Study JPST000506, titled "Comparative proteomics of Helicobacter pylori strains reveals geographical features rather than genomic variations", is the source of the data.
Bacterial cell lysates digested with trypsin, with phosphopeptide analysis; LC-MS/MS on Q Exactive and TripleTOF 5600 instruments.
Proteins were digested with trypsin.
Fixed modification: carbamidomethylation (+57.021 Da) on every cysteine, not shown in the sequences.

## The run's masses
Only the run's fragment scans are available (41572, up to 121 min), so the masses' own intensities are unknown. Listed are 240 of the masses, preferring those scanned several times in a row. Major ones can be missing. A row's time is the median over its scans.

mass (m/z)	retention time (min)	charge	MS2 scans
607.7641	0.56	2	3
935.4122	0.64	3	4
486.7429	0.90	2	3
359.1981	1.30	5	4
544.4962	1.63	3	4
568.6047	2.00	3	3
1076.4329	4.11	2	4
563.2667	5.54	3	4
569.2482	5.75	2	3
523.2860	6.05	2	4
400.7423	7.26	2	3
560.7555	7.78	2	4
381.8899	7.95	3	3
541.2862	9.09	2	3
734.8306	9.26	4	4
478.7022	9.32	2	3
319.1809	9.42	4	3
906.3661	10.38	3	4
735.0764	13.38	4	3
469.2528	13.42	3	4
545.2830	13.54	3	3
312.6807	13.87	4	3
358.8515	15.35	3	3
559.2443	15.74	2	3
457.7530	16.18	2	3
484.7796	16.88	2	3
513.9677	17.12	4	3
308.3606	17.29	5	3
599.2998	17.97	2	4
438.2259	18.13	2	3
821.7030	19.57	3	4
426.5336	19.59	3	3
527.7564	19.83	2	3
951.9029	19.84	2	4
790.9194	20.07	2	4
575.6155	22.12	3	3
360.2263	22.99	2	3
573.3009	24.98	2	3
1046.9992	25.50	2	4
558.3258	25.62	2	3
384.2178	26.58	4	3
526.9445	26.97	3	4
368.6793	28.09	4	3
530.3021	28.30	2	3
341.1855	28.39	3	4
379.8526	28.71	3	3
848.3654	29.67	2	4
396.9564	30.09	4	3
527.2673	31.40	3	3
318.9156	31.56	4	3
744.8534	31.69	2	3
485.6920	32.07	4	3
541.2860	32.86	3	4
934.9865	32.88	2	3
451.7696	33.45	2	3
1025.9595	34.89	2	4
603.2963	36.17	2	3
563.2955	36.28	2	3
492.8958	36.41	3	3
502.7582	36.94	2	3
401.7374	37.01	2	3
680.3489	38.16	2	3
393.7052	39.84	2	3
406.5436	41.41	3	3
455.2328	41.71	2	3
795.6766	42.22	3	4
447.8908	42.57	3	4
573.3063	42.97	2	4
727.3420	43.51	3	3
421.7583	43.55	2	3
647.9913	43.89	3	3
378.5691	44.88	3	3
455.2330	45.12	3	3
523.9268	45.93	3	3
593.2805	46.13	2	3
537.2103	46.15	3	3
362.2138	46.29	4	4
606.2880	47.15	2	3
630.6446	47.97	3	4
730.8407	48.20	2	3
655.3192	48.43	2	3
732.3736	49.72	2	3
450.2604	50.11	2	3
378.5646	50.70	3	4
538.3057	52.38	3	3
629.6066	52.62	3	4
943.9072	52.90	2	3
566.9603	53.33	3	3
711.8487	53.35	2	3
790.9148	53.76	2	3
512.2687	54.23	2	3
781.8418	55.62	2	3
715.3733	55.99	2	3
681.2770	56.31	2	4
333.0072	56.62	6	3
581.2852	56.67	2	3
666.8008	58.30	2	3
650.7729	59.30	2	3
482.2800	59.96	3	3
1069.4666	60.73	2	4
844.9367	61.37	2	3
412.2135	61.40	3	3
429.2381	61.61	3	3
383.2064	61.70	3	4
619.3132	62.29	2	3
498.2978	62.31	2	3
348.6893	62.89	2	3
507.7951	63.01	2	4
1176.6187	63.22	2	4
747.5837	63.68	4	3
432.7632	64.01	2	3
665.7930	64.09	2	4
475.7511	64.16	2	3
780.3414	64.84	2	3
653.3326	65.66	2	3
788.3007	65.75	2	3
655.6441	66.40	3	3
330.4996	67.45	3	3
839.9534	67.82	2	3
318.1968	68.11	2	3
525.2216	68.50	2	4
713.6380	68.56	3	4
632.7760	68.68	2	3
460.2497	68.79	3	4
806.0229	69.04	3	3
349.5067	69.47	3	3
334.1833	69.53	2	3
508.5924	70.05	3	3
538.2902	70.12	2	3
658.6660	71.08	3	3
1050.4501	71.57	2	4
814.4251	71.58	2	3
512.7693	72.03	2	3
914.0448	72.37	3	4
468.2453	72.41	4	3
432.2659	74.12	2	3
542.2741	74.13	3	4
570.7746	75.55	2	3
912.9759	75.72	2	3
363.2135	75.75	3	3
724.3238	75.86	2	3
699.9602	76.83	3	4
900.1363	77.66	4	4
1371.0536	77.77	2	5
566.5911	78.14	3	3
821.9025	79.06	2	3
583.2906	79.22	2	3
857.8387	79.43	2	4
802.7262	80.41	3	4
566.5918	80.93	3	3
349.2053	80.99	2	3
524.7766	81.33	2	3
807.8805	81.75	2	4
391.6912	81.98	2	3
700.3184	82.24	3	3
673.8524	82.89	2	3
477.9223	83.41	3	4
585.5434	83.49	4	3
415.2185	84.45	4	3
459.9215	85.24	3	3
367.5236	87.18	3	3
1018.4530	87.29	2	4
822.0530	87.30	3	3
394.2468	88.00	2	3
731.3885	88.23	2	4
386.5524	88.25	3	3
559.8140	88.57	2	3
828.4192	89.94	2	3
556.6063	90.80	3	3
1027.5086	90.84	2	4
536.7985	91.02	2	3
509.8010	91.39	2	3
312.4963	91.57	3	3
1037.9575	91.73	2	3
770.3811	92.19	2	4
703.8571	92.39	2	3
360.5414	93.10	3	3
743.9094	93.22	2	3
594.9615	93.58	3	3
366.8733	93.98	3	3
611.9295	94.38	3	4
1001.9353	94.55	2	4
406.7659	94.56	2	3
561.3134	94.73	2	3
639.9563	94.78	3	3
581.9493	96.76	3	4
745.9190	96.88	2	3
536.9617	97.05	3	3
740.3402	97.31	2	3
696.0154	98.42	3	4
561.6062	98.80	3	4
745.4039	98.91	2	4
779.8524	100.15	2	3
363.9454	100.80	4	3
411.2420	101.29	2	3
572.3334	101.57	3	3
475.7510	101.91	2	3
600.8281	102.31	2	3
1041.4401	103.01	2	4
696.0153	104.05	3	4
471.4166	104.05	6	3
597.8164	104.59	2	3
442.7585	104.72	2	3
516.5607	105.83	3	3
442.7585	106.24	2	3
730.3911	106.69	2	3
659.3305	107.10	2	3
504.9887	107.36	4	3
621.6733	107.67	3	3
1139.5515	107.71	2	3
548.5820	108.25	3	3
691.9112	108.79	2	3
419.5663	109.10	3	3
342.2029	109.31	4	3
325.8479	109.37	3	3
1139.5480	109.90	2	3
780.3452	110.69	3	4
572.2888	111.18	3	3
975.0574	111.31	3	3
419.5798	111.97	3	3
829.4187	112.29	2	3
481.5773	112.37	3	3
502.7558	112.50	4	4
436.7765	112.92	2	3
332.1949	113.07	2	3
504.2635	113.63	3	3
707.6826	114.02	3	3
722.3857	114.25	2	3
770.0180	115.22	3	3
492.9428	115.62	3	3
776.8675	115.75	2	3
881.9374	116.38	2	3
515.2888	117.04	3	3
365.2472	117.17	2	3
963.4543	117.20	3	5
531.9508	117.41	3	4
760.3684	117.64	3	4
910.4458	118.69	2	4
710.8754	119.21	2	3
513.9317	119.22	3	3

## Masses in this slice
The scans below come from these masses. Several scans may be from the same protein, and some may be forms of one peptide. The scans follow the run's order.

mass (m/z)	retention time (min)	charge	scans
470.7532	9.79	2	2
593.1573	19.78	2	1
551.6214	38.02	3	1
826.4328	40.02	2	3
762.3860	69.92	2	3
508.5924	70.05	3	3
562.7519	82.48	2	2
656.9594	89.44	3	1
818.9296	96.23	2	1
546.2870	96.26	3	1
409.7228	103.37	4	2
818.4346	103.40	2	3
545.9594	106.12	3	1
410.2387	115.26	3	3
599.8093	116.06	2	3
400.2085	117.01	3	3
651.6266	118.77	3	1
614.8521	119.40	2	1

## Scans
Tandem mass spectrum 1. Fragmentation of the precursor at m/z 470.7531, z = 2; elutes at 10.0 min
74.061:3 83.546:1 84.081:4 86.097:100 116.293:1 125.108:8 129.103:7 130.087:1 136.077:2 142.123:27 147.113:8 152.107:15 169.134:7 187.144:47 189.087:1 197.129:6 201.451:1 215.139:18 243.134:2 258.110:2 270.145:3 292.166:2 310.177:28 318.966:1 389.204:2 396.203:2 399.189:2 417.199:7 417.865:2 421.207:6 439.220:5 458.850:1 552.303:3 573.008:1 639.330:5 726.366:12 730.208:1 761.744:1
Assignments:
* 147.113 = y(1)
* 310.177 = y(2)
* 439.220 = y(3)
* 552.303 = y(4)
* 639.330 = y(5)
* 726.366 = y(6)
* 215.139 = b(2)
* 389.204 = b(4)
* 129.103 = y(1)-H2O
* 130.087 = y(1)-NH3
* 292.166 = y(2)-H2O
* 421.207 = y(3)-H2O
* 197.129 = b(2)-H2O
* 187.144 = a(2)
* 189.087 = int TS
* 243.134 = int IE
* 417.199 = int SSIE
* 74.061 = Imm-T
* 84.081 = Imm-K-NH3
* 86.097 = Imm-L/I
* 136.077 = Imm-Y
Sequence: LTSSIEYK (confidence 0.50) or LTSSLEYK (confidence 0.50)

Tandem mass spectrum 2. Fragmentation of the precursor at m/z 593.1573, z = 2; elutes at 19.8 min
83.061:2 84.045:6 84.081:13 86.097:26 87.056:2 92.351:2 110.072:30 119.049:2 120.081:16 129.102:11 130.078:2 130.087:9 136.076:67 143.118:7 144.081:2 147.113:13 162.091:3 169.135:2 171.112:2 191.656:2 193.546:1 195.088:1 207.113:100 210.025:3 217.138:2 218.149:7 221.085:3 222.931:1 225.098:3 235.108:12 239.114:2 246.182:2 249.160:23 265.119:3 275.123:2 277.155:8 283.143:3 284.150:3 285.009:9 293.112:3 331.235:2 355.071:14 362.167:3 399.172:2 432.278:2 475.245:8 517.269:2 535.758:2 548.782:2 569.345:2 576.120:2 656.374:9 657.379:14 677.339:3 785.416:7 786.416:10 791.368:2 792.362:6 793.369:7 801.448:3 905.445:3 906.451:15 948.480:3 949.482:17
Assignments: nothing assigned
Sequence: no peptide assigned

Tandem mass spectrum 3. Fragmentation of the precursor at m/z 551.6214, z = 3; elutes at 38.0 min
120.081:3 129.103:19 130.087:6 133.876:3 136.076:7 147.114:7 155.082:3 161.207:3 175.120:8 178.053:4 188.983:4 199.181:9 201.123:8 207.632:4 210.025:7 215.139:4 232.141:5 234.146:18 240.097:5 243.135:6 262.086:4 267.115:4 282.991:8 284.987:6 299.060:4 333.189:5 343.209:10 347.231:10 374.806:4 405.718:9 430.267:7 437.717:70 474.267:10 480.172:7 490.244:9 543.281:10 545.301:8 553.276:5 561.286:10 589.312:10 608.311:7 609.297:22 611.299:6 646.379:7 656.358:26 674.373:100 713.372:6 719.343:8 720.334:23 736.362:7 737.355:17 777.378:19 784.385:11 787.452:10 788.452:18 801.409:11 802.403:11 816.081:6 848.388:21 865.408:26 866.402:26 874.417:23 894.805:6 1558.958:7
Assignments:
* 147.114 = y(1)
* 234.146 = y(2)
* 347.231 = y(3)
* 609.297 = y(5)
* 737.355 = y(6)
* 866.402 = y(7)
* 490.244 = y(8)++
* 561.286 = b(5)
* 674.373 = b(6)
* 787.452 = b(7)
* 129.103 = y(1)-H2O
* 130.087 = y(1)-NH3
* 430.267 = y(4)-CH4SO
* 719.343 = y(6)-H2O
* 720.334 = y(6)-NH3
* 802.403 = y(7)-CH4SO
* 848.388 = y(7)-H2O
* 543.281 = b(5)-H2O
* 656.358 = b(6)-H2O
* 646.379 = a(6)
* 201.123 = int LS
* 215.139 = int TL
* 243.135 = int IE
Sequence: KTETTLIEQN[Deamidated]M[Oxidation]LSK (confidence 0.85) or KTETTLIEQ[Deamidated]NM[Oxidation]LSK (confidence 0.15)

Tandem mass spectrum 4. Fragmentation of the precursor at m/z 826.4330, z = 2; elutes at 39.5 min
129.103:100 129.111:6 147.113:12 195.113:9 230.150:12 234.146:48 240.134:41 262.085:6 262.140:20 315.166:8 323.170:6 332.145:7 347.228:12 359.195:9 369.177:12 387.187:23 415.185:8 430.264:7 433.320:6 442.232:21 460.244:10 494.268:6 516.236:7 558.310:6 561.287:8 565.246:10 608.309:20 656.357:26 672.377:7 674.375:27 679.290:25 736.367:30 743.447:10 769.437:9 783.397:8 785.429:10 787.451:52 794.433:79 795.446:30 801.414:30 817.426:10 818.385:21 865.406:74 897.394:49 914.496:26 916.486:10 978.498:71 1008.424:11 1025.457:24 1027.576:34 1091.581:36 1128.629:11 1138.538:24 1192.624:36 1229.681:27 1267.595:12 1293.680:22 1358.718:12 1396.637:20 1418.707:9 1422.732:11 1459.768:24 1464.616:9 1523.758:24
Compared with scan 3, this peptide measures about 0.99 Da lighter. Recurring here: that scan's b(5), b(6), b(7), y(1), y(2) and y(3). Shifted by that mass: scan 3's y(5) to 608.309, y(6) to 736.367, y(7) to 865.406.
Assignments:
* 147.113 = y(1)
* 234.146 = y(2)
* 347.228 = y(3)
* 494.268 = y(4)
* 608.309 = y(5)
* 736.367 = y(6)
* 865.406 = y(7)
* 978.498 = y(8)
* 1091.581 = y(9)
* 1192.624 = y(10)
* 1293.680 = y(11)
* 1422.732 = y(12)
* 1523.758 = y(13)
* 230.150 = b(2)
* 359.195 = b(3)
* 460.244 = b(4)
* 561.287 = b(5)
* 674.375 = b(6)
* 787.451 = b(7)
* 916.486 = b(8)
* 1418.707 = b(12)
* 129.103 = y(1)-H2O
* 430.264 = y(4)-CH4SO
* 801.414 = y(7)-CH4SO
* 914.496 = y(8)-CH4SO
* 1027.576 = y(9)-CH4SO
* 1128.629 = y(10)-CH4SO
* 1229.681 = y(11)-CH4SO
* 1358.718 = y(12)-CH4SO
* 1459.768 = y(13)-CH4SO
* 442.232 = b(4)-H2O
* 656.357 = b(6)-H2O
* 769.437 = b(7)-H2O
* 794.433 = precursor-CH4SO++
* 817.426 = precursor-H2O++
* 262.085 = int NM[Oxidation]
* 332.145 = int TET
Sequence: KTETTLIEQNM[Oxidation]LSK (confidence 0.99)
Probably co-isolated: EKEELQAFNTSDDK, charge 2, m/z 827.38; its peaks: y(2) 262.140, b(3) 387.187, y(5) 565.246, y(6) 679.290, y(8) 897.394, y(9) 1025.457, y(10) 1138.538

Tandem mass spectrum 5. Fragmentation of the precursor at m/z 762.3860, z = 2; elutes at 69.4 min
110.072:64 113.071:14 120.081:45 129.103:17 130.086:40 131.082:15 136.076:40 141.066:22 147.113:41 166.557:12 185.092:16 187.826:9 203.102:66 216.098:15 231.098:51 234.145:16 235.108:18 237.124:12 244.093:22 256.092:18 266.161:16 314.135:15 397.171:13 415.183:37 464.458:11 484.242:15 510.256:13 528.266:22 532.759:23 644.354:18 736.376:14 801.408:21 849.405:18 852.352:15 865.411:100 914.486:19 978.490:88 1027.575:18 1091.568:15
Relative to scan 4, the neutral mass is about 128.09 Da lighter. Recurring here: that scan's y(1), y(2), y(6), y(7), y(8) and y(9). Moved by the same mass: scan 4's b(3) to 231.098 (b(2) here).
Assignments:
* 147.113 = y(1)
* 234.145 = y(2)
* 736.376 = y(6)
* 865.411 = y(7)
* 978.490 = y(8)
* 1091.568 = y(9)
* 231.098 = b(2)
* 129.103 = y(1)-H2O
* 130.086 = y(1)-NH3
* 801.408 = y(7)-CH4SO
* 1027.575 = y(9)-CH4SO
* 314.135 = b(3)-H2O
* 415.183 = b(4)-H2O
* 528.266 = b(5)-H2O
* 203.102 = a(2)
Sequence: TETTLIEQNM[Oxidation]LSK (confidence 0.99)

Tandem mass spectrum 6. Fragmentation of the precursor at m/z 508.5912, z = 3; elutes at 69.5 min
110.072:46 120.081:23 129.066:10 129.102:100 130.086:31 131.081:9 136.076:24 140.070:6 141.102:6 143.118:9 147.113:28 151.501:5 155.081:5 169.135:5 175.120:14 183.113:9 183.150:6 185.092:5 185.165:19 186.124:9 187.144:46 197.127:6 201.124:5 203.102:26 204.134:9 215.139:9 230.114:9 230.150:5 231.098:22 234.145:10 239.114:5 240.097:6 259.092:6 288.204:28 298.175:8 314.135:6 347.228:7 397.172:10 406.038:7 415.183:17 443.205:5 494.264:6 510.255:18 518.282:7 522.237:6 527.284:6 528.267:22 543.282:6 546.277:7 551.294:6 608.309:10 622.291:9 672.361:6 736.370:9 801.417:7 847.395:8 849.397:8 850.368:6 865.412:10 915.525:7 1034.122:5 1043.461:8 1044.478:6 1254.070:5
The same neutral mass as scan 5, at another charge and at about the same time. Recurring here: scan 5's b(2), y(1), y(2), y(6) and y(7).
Assignments:
* 147.113 = y(1)
* 234.145 = y(2)
* 347.228 = y(3)
* 494.264 = y(4)
* 608.309 = y(5)
* 736.370 = y(6)
* 865.412 = y(7)
* 231.098 = b(2)
* 546.277 = b(5)
* 129.102 = y(1)-H2O
* 130.086 = y(1)-NH3
* 847.395 = y(7)-H2O
* 314.135 = b(3)-H2O
* 415.183 = b(4)-H2O
* 528.267 = b(5)-H2O
* 203.102 = a(2)
* 518.282 = a(5)
Sequence: TETTLIEQNM[Oxidation]LSK (confidence 0.99)

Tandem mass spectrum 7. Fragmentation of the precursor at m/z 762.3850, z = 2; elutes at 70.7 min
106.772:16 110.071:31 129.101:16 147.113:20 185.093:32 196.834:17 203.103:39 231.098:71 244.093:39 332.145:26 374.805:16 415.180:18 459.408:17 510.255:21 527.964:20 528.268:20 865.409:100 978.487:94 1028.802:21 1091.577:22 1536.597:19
The same precursor as scan 5. Shared peaks include scan 5's b(2), y(1), y(7), y(8) and y(9).
Assignments:
* 147.113 = y(1)
* 865.409 = y(7)
* 978.487 = y(8)
* 1091.577 = y(9)
* 231.098 = b(2)
* 332.145 = b(3)
* 129.101 = y(1)-H2O
* 415.180 = b(4)-H2O
* 528.268 = b(5)-H2O
* 203.103 = a(2)
Sequence: TETTLIEQNM[Oxidation]LSK (confidence 0.99)

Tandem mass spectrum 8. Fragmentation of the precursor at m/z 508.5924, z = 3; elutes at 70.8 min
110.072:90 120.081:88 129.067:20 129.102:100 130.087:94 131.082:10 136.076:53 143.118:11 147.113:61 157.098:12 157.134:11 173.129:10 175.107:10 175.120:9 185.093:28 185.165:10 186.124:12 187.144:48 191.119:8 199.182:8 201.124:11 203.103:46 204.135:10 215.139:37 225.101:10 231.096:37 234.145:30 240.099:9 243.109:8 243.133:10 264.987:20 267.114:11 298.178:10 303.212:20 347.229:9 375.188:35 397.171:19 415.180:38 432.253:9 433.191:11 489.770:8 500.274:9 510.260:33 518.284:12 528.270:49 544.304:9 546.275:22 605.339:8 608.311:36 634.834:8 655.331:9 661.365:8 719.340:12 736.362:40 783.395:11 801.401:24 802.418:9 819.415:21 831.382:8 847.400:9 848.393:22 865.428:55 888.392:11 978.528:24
Same neutral mass as scan 5, in a different charge state. Shared peaks include that scan's b(2), y(1), y(2) and y(6).
Assignments:
* 147.113 = y(1)
* 234.145 = y(2)
* 347.229 = y(3)
* 608.311 = y(5)
* 736.362 = y(6)
* 231.096 = b(2)
* 433.191 = b(4)
* 546.275 = b(5)
* 129.102 = y(1)-H2O
* 130.087 = y(1)-NH3
* 544.304 = y(5)-CH4SO
* 719.340 = y(6)-NH3
* 847.400 = y(7)-H2O
* 848.393 = y(7)-NH3
* 415.180 = b(4)-H2O
* 528.270 = b(5)-H2O
* 203.103 = a(2)
* 518.284 = a(5)
Sequence: TETTLIEQNM[Oxidation]LSK (confidence 0.99)

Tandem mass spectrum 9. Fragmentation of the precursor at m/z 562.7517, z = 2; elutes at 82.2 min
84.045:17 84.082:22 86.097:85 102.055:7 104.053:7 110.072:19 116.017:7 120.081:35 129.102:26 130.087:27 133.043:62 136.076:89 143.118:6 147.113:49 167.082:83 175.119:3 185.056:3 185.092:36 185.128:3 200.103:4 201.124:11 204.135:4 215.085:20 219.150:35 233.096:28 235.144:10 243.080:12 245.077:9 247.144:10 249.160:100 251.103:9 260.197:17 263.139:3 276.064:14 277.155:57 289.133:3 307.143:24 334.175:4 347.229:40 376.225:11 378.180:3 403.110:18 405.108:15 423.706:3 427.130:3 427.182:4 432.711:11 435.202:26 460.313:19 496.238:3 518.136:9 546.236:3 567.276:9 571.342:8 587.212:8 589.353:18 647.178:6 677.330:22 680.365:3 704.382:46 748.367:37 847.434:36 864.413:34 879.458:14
Assignments:
* 147.113 = y(1)
* 260.197 = y(2)
* 347.229 = y(3)
* 460.313 = y(4)
* 589.353 = y(5)
* 704.382 = y(6)
* 864.413 = y(7)
* 432.711 = y(7)++
* 129.102 = y(1)-H2O
* 130.087 = y(1)-NH3
* 571.342 = y(5)-H2O
* 423.706 = y(7)-H2O++
* 243.080 = b(2)-H2O
* 403.110 = b(3)-H2O
* 518.136 = b(4)-H2O
* 647.178 = b(5)-H2O
* 102.055 = a(1)
* 233.096 = a(2)
* 405.108 = int CDE
* 84.045 = Imm-E-H2O
* 84.082 = Imm-K-NH3
* 86.097 = Imm-L/I
* 104.053 = Imm-M
* 133.043 = Imm-C(cam)
Sequence: EMCDELSIK (confidence 0.99)
Probably co-isolated: IYVALEGACK, charge 2, m/z 562.29; its peaks: b(2) 277.155, y(2) 307.143, b(3) 376.225, y(3) 378.180, y(4) 435.202, y(6) 677.330, y(7) 748.367, y(8) 847.434

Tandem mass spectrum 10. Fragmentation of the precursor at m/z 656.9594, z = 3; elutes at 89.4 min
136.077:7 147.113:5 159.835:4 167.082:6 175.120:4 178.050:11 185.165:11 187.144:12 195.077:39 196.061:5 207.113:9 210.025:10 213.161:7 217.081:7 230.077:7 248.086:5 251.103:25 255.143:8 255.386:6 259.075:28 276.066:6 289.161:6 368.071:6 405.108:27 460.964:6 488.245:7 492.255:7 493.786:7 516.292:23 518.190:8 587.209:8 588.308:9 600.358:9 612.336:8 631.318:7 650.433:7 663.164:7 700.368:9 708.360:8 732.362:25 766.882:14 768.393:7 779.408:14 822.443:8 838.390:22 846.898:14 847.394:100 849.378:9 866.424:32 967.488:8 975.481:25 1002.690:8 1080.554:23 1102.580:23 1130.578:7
Assignments:
* 175.120 = y(1)
* 289.161 = y(2)
* 516.292 = y(4)
* 631.318 = y(5)
* 732.362 = y(6)
* 847.394 = y(7)
* 975.481 = y(8)
* 488.245 = y(8)++
* 588.308 = y(10)++
* 766.882 = y(13)++
* 846.898 = y(14)++
* 700.368 = y(12)-H2O++
* 838.390 = y(14)-NH3++
* 259.075 = b(2)-H2O
* 663.164 = b(5)-H2O
* 217.081 = int N[Deamidated]T
* 230.077 = int DN
* 276.066 = int CD
* 405.108 = int CDE
* 518.190 = int CDEL
Sequence: EM[Oxidation]CDELSIKN[Deamidated]TDNLNR (confidence 0.99)

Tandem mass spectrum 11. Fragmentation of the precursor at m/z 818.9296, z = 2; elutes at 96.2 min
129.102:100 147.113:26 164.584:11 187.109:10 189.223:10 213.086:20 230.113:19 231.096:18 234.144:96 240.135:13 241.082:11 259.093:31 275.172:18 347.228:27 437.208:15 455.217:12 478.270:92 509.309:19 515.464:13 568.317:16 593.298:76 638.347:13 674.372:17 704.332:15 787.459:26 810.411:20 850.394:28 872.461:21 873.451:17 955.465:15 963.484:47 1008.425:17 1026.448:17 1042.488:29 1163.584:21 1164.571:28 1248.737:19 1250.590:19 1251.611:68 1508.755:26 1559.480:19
Against scan 3, this peptide measures about 16.00 Da lighter. Recurring here: that scan's b(6), b(7), y(1), y(2) and y(3). Moved by the same mass: that scan's y(5) to 593.298, y(7) to 850.394.
Assignments:
* 147.113 = y(1)
* 234.144 = y(2)
* 347.228 = y(3)
* 478.270 = y(4)
* 593.298 = y(5)
* 850.394 = y(7)
* 963.484 = y(8)
* 1508.755 = y(13)
* 674.372 = b(6)
* 787.459 = b(7)
* 129.102 = y(1)-H2O
* 704.332 = y(6)-NH3
* 810.411 = precursor-NH3++
* 213.086 = int TE-H2O
* 231.096 = int TE
Sequence: KTETTLIEQN[Deamidated]MLSK (confidence 0.98)

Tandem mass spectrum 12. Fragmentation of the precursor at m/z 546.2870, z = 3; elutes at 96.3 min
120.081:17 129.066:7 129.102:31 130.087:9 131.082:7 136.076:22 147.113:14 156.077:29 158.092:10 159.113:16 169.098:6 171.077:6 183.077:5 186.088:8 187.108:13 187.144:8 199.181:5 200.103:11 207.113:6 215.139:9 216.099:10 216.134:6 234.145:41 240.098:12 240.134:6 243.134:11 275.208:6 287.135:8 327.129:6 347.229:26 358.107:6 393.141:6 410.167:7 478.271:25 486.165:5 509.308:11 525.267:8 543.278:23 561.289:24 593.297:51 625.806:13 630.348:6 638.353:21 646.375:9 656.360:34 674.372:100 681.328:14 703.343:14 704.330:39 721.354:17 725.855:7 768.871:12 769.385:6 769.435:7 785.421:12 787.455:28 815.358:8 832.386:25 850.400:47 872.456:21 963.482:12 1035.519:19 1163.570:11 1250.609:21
The same neutral mass as scan 11, at another charge and at about the same time. The peaks in common include scan 11's b(7), y(1), y(2), y(3), y(4), y(5), y(7) and y(8).
Assignments:
* 147.113 = y(1)
* 234.145 = y(2)
* 347.229 = y(3)
* 478.271 = y(4)
* 593.297 = y(5)
* 721.354 = y(6)
* 850.400 = y(7)
* 963.482 = y(8)
* 561.289 = b(5)
* 674.372 = b(6)
* 787.455 = b(7)
* 129.102 = y(1)-H2O
* 130.087 = y(1)-NH3
* 216.134 = y(2)-H2O
* 703.343 = y(6)-H2O
* 704.330 = y(6)-NH3
* 832.386 = y(7)-H2O
* 543.278 = b(5)-H2O
* 656.360 = b(6)-H2O
* 646.375 = a(6)
* 187.144 = int TL-CO
* 215.139 = int TL
* 243.134 = int IE
Sequence: KTETTLIEQN[Deamidated]MLSK (confidence 0.99)

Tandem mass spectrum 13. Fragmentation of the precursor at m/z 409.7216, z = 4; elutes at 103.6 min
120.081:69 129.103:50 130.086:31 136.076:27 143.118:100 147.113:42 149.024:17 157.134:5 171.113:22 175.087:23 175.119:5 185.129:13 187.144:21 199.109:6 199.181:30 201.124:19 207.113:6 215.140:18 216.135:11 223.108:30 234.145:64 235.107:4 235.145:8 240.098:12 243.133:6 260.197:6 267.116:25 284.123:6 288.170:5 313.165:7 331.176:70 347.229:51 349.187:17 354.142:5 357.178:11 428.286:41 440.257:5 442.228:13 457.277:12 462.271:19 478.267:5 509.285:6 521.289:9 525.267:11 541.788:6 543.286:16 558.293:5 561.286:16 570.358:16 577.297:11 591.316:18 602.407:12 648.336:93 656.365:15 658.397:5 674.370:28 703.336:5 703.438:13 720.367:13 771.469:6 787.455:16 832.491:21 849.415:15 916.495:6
Relative to scan 12, this peptide measures about 0.98 Da lighter. The peaks in common include that scan's b(5), b(6), b(7), y(1), y(2), y(3) and y(4). Shifted by that mass: that scan's y(6) to 720.367, y(7) to 849.415.
Assignments:
* 147.113 = y(1)
* 234.145 = y(2)
* 347.229 = y(3)
* 478.267 = y(4)
* 720.367 = y(6)
* 849.415 = y(7)
* 561.286 = b(5)
* 674.370 = b(6)
* 787.455 = b(7)
* 916.495 = b(8)
* 129.103 = y(1)-H2O
* 130.086 = y(1)-NH3
* 216.135 = y(2)-H2O
* 703.336 = y(6)-NH3
* 442.228 = b(4)-H2O
* 656.365 = b(6)-H2O
Sequence: KTETTLIEQNMLSK (confidence 0.99)

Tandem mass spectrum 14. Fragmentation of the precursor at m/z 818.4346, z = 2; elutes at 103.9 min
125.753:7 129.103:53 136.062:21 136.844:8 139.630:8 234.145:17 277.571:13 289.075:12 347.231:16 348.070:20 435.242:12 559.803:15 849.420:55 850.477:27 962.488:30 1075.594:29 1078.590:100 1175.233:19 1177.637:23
Same neutral mass as scan 13, at another charge and at about the same time. Recurring here: scan 13's y(2), y(3) and y(7).
Assignments:
* 234.145 = y(2)
* 347.231 = y(3)
* 849.420 = y(7)
* 962.488 = y(8)
* 1075.594 = y(9)
* 129.103 = y(1)-H2O
Sequence: KTETTLIEQNMLSK (confidence 0.90)

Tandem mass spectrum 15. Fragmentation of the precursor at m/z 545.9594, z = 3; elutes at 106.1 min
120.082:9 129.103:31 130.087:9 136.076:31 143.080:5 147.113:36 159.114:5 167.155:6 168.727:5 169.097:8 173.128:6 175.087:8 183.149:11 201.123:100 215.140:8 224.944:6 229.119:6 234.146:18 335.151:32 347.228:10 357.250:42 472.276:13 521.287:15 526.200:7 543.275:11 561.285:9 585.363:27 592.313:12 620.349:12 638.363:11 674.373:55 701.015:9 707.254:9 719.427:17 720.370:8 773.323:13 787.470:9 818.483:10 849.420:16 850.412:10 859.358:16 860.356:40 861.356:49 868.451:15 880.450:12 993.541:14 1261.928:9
Same neutral mass as scan 13, in a different charge state, but 2 min later. The peaks in common include scan 13's b(5), b(6), b(7), y(1), y(2), y(3), y(6) and y(7).
Assignments:
* 147.113 = y(1)
* 234.146 = y(2)
* 347.228 = y(3)
* 592.313 = y(5)
* 720.370 = y(6)
* 849.420 = y(7)
* 561.285 = b(5)
* 674.373 = b(6)
* 787.470 = b(7)
* 129.103 = y(1)-H2O
* 130.087 = y(1)-NH3
* 543.275 = b(5)-H2O
Sequence: KTETTLIEQNMLSK (confidence 0.99)

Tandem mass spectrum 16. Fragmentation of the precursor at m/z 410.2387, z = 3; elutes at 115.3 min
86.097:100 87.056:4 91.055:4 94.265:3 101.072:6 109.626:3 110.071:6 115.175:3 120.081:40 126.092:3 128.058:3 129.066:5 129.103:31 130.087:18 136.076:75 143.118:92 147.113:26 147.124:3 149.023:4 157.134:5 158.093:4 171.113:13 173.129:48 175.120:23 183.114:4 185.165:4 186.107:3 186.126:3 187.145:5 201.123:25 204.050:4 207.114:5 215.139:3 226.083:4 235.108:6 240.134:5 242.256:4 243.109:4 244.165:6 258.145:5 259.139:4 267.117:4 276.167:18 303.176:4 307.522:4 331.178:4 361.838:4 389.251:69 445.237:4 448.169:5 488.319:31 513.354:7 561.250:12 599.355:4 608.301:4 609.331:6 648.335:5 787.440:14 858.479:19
Assignments:
* 175.120 = y(1)
* 276.167 = y(2)
* 389.251 = y(3)
* 488.319 = y(4)
* 787.440 = y(7)
* 858.479 = y(8)
* 171.113 = b(2)
* 258.145 = b(3)
* 158.093 = y(1)-NH3
* 259.139 = y(2)-NH3
* 186.126 = y(3)-H2O++
* 599.355 = y(5)-NH3
* 240.134 = b(3)-H2O
* 143.118 = a(2)
* 129.066 = int AG
* 173.129 = int LS-CO
* 183.114 = int LS-H2O
* 187.145 = int LT-CO
* 201.123 = int LS
* 215.139 = int LT
* 243.109 = int NQ
* 86.097 = Imm-L/I
* 87.056 = Imm-N
* 101.072 = Imm-Q
Sequence: GLSLAGNQVLTR (confidence 0.99)

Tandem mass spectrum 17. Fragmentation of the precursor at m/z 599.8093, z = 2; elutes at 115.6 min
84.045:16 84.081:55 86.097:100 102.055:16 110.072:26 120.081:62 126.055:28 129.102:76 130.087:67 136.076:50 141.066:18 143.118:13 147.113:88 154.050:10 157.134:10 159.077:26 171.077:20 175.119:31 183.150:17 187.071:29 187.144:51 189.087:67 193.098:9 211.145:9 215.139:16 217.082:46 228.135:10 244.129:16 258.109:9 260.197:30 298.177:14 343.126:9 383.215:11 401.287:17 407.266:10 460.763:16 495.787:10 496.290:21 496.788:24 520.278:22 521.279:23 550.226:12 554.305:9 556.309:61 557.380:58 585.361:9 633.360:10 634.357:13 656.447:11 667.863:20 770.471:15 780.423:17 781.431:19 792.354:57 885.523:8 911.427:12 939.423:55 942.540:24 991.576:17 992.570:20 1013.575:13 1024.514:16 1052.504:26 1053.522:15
Assignments:
* 147.113 = y(1)
* 260.197 = y(2)
* 407.266 = y(3)
* 460.763 = y(7)++
* 550.226 = b(4)
* 792.354 = b(6)
* 939.423 = b(7)
* 1052.504 = b(8)
* 129.102 = y(1)-H2O
* 130.087 = y(1)-NH3
* 911.427 = a(7)
* 1024.514 = a(8)
* 84.045 = Imm-E-H2O
* 84.081 = Imm-K-NH3
* 86.097 = Imm-L/I
* 102.055 = Imm-E
* 120.081 = Imm-F
* 136.076 = Imm-Y
Sequence: YDRDLEFLK (confidence 0.99)
Probably co-isolated: GEAGDNVGVLLR, charge 2, m/z 600.32; its peaks: y(1) 175.119, b(2) 187.071, b(3) 258.109, y(3) 401.287, y(5) 557.380, y(6) 656.447, y(8) 885.523, y(9) 942.540, y(10) 1013.575

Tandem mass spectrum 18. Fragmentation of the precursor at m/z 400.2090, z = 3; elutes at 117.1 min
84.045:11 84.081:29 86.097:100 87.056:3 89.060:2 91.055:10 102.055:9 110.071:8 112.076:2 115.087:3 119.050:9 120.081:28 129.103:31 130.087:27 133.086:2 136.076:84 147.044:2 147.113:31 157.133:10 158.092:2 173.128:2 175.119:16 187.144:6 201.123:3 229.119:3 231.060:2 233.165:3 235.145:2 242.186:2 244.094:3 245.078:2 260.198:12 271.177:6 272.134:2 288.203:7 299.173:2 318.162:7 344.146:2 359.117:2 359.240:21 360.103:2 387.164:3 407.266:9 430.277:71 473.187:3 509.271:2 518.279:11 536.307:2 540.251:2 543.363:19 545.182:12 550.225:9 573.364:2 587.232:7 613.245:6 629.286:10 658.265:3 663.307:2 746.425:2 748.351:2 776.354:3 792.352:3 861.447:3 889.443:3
Same neutral mass as scan 17, at another charge, but 2 min later. The peaks in common include that scan's b(4), b(6), y(1), y(2) and y(3).
Assignments:
* 147.113 = y(1)
* 260.198 = y(2)
* 407.266 = y(3)
* 536.307 = y(4)
* 518.279 = y(8)++
* 550.225 = b(4)
* 663.307 = b(5)
* 792.352 = b(6)
* 129.103 = y(1)-H2O
* 130.087 = y(1)-NH3
* 242.186 = y(2)-H2O
* 509.271 = y(8)-H2O++
* 272.134 = int DR
* 387.164 = int DRD
* 84.045 = Imm-E-H2O
* 84.081 = Imm-K-NH3
* 86.097 = Imm-L/I
* 102.055 = Imm-E
* 120.081 = Imm-F
* 136.076 = Imm-Y
Sequence: YDRDLEFLK (confidence 0.99)
Probably co-isolated: IDDENALAAIR, charge 3, m/z 400.88; its peaks: y(1) 175.119, b(2) 229.119, y(2) 288.203, b(3) 344.146, y(3) 359.240, y(4) 430.277, b(4) 473.187, y(5) 543.363, b(5) 587.232, b(6) 658.265

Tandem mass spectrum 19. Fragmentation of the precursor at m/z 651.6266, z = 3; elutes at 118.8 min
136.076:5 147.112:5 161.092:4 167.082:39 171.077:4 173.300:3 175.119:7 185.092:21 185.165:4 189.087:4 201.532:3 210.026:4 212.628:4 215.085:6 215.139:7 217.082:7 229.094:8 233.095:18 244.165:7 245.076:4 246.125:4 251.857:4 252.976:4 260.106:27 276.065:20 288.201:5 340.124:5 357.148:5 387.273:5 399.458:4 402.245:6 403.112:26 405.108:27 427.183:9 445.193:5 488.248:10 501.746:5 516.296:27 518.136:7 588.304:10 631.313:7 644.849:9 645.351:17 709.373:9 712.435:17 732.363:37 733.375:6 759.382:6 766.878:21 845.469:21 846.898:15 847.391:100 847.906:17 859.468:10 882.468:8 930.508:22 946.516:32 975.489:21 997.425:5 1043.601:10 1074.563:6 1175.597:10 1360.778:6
Relative to scan 10, the neutral mass is about 16.00 Da lighter. The peaks in common include that scan's y(5), y(6), y(7), y(8), y(8)++, y(10)++, y(13)++ and y(14)++.
Assignments:
* 175.119 = y(1)
* 402.245 = y(3)
* 516.296 = y(4)
* 631.313 = y(5)
* 732.363 = y(6)
* 847.391 = y(7)
* 975.489 = y(8)
* 488.248 = y(8)++
* 1175.597 = y(10)
* 588.304 = y(10)++
* 644.849 = y(11)++
* 709.373 = y(12)++
* 766.878 = y(13)++
* 846.898 = y(14)++
* 403.112 = b(3)-H2O
* 518.136 = b(4)-H2O
* 233.095 = a(2)
* 189.087 = int N[Deamidated]T-CO
* 217.082 = int N[Deamidated]T
* 245.076 = int DE
* 276.065 = int CD
* 405.108 = int CDE
* 445.193 = int DELS
Sequence: EMCDELSIKN[Deamidated]TDNLNR (confidence 0.99)

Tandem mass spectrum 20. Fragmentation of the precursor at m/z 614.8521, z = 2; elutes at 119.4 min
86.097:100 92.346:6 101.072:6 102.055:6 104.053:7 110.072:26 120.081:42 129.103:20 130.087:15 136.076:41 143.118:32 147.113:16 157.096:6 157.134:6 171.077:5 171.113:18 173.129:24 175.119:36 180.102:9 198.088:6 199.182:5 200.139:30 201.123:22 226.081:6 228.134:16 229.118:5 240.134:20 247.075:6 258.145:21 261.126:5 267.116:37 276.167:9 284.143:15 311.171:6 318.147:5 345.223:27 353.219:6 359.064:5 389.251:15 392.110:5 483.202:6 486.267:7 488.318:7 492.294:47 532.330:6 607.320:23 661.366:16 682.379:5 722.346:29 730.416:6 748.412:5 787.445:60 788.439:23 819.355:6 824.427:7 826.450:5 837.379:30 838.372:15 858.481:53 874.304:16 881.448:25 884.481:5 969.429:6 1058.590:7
The same neutral mass as scan 16, in a different charge state, but 4 min later. The peaks in common include scan 16's b(2), b(3), y(1), y(2), y(3), y(4), y(7) and y(8).
Assignments:
* 175.119 = y(1)
* 276.167 = y(2)
* 389.251 = y(3)
* 488.318 = y(4)
* 730.416 = y(6)
* 787.445 = y(7)
* 858.481 = y(8)
* 1058.590 = y(10)
* 171.113 = b(2)
* 258.145 = b(3)
* 240.134 = b(3)-H2O
* 353.219 = b(4)-H2O
* 143.118 = a(2)
* 86.097 = Imm-L/I
* 101.072 = Imm-Q
Sequence: GLSLAGNQVLTR (confidence 0.99)

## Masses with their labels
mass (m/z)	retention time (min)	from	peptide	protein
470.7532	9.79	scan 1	LTSSIEYK (I or L uncertain)	HP_1588 (or a close relative)
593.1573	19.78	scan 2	unassigned	-
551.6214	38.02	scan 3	KTETTLIEQN[Deamidated]M[Oxidation]LSK (site uncertain)	HP_1588 (or a close relative)
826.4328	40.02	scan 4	KTETTLIEQNM[Oxidation]LSK	HP_1588 (or a close relative)
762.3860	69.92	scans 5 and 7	TETTLIEQNM[Oxidation]LSK	HP_1588 (or a close relative)
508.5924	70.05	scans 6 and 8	TETTLIEQNM[Oxidation]LSK	HP_1588 (or a close relative)
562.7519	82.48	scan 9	EMCDELSIK	HP_1588 (or a close relative)
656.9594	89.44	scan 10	EM[Oxidation]CDELSIKN[Deamidated]TDNLNR	HP_1588 (or a close relative)
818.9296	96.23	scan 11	KTETTLIEQN[Deamidated]MLSK	HP_1588 (or a close relative)
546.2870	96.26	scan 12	KTETTLIEQN[Deamidated]MLSK	HP_1588 (or a close relative)
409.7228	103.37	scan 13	KTETTLIEQNMLSK	HP_1588 (or a close relative)
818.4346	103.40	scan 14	KTETTLIEQNMLSK	HP_1588 (or a close relative)
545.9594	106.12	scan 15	KTETTLIEQNMLSK	HP_1588 (or a close relative)
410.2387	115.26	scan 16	GLSLAGNQVLTR	HP_1588 (or a close relative)
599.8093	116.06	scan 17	YDRDLEFLK	HP_1588 (or a close relative)
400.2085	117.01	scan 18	YDRDLEFLK	HP_1588 (or a close relative)
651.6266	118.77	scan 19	EMCDELSIKN[Deamidated]TDNLNR	HP_1588 (or a close relative)
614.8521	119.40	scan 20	GLSLAGNQVLTR	HP_1588 (or a close relative)

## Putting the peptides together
- Scans 1, 3, 4, 5, 6, 7, 8, 9, 10, 11, 12, 13, 14, 15, 16, 17, 18, 19 and 20: 7 peptides of UPF0174 protein HP_1588 (HP_1588, O26107). These scans cover residues 5-13, 41-48, 102-115, 131-146 and 183-194 of its 253 residues. Each could also come from a close relative.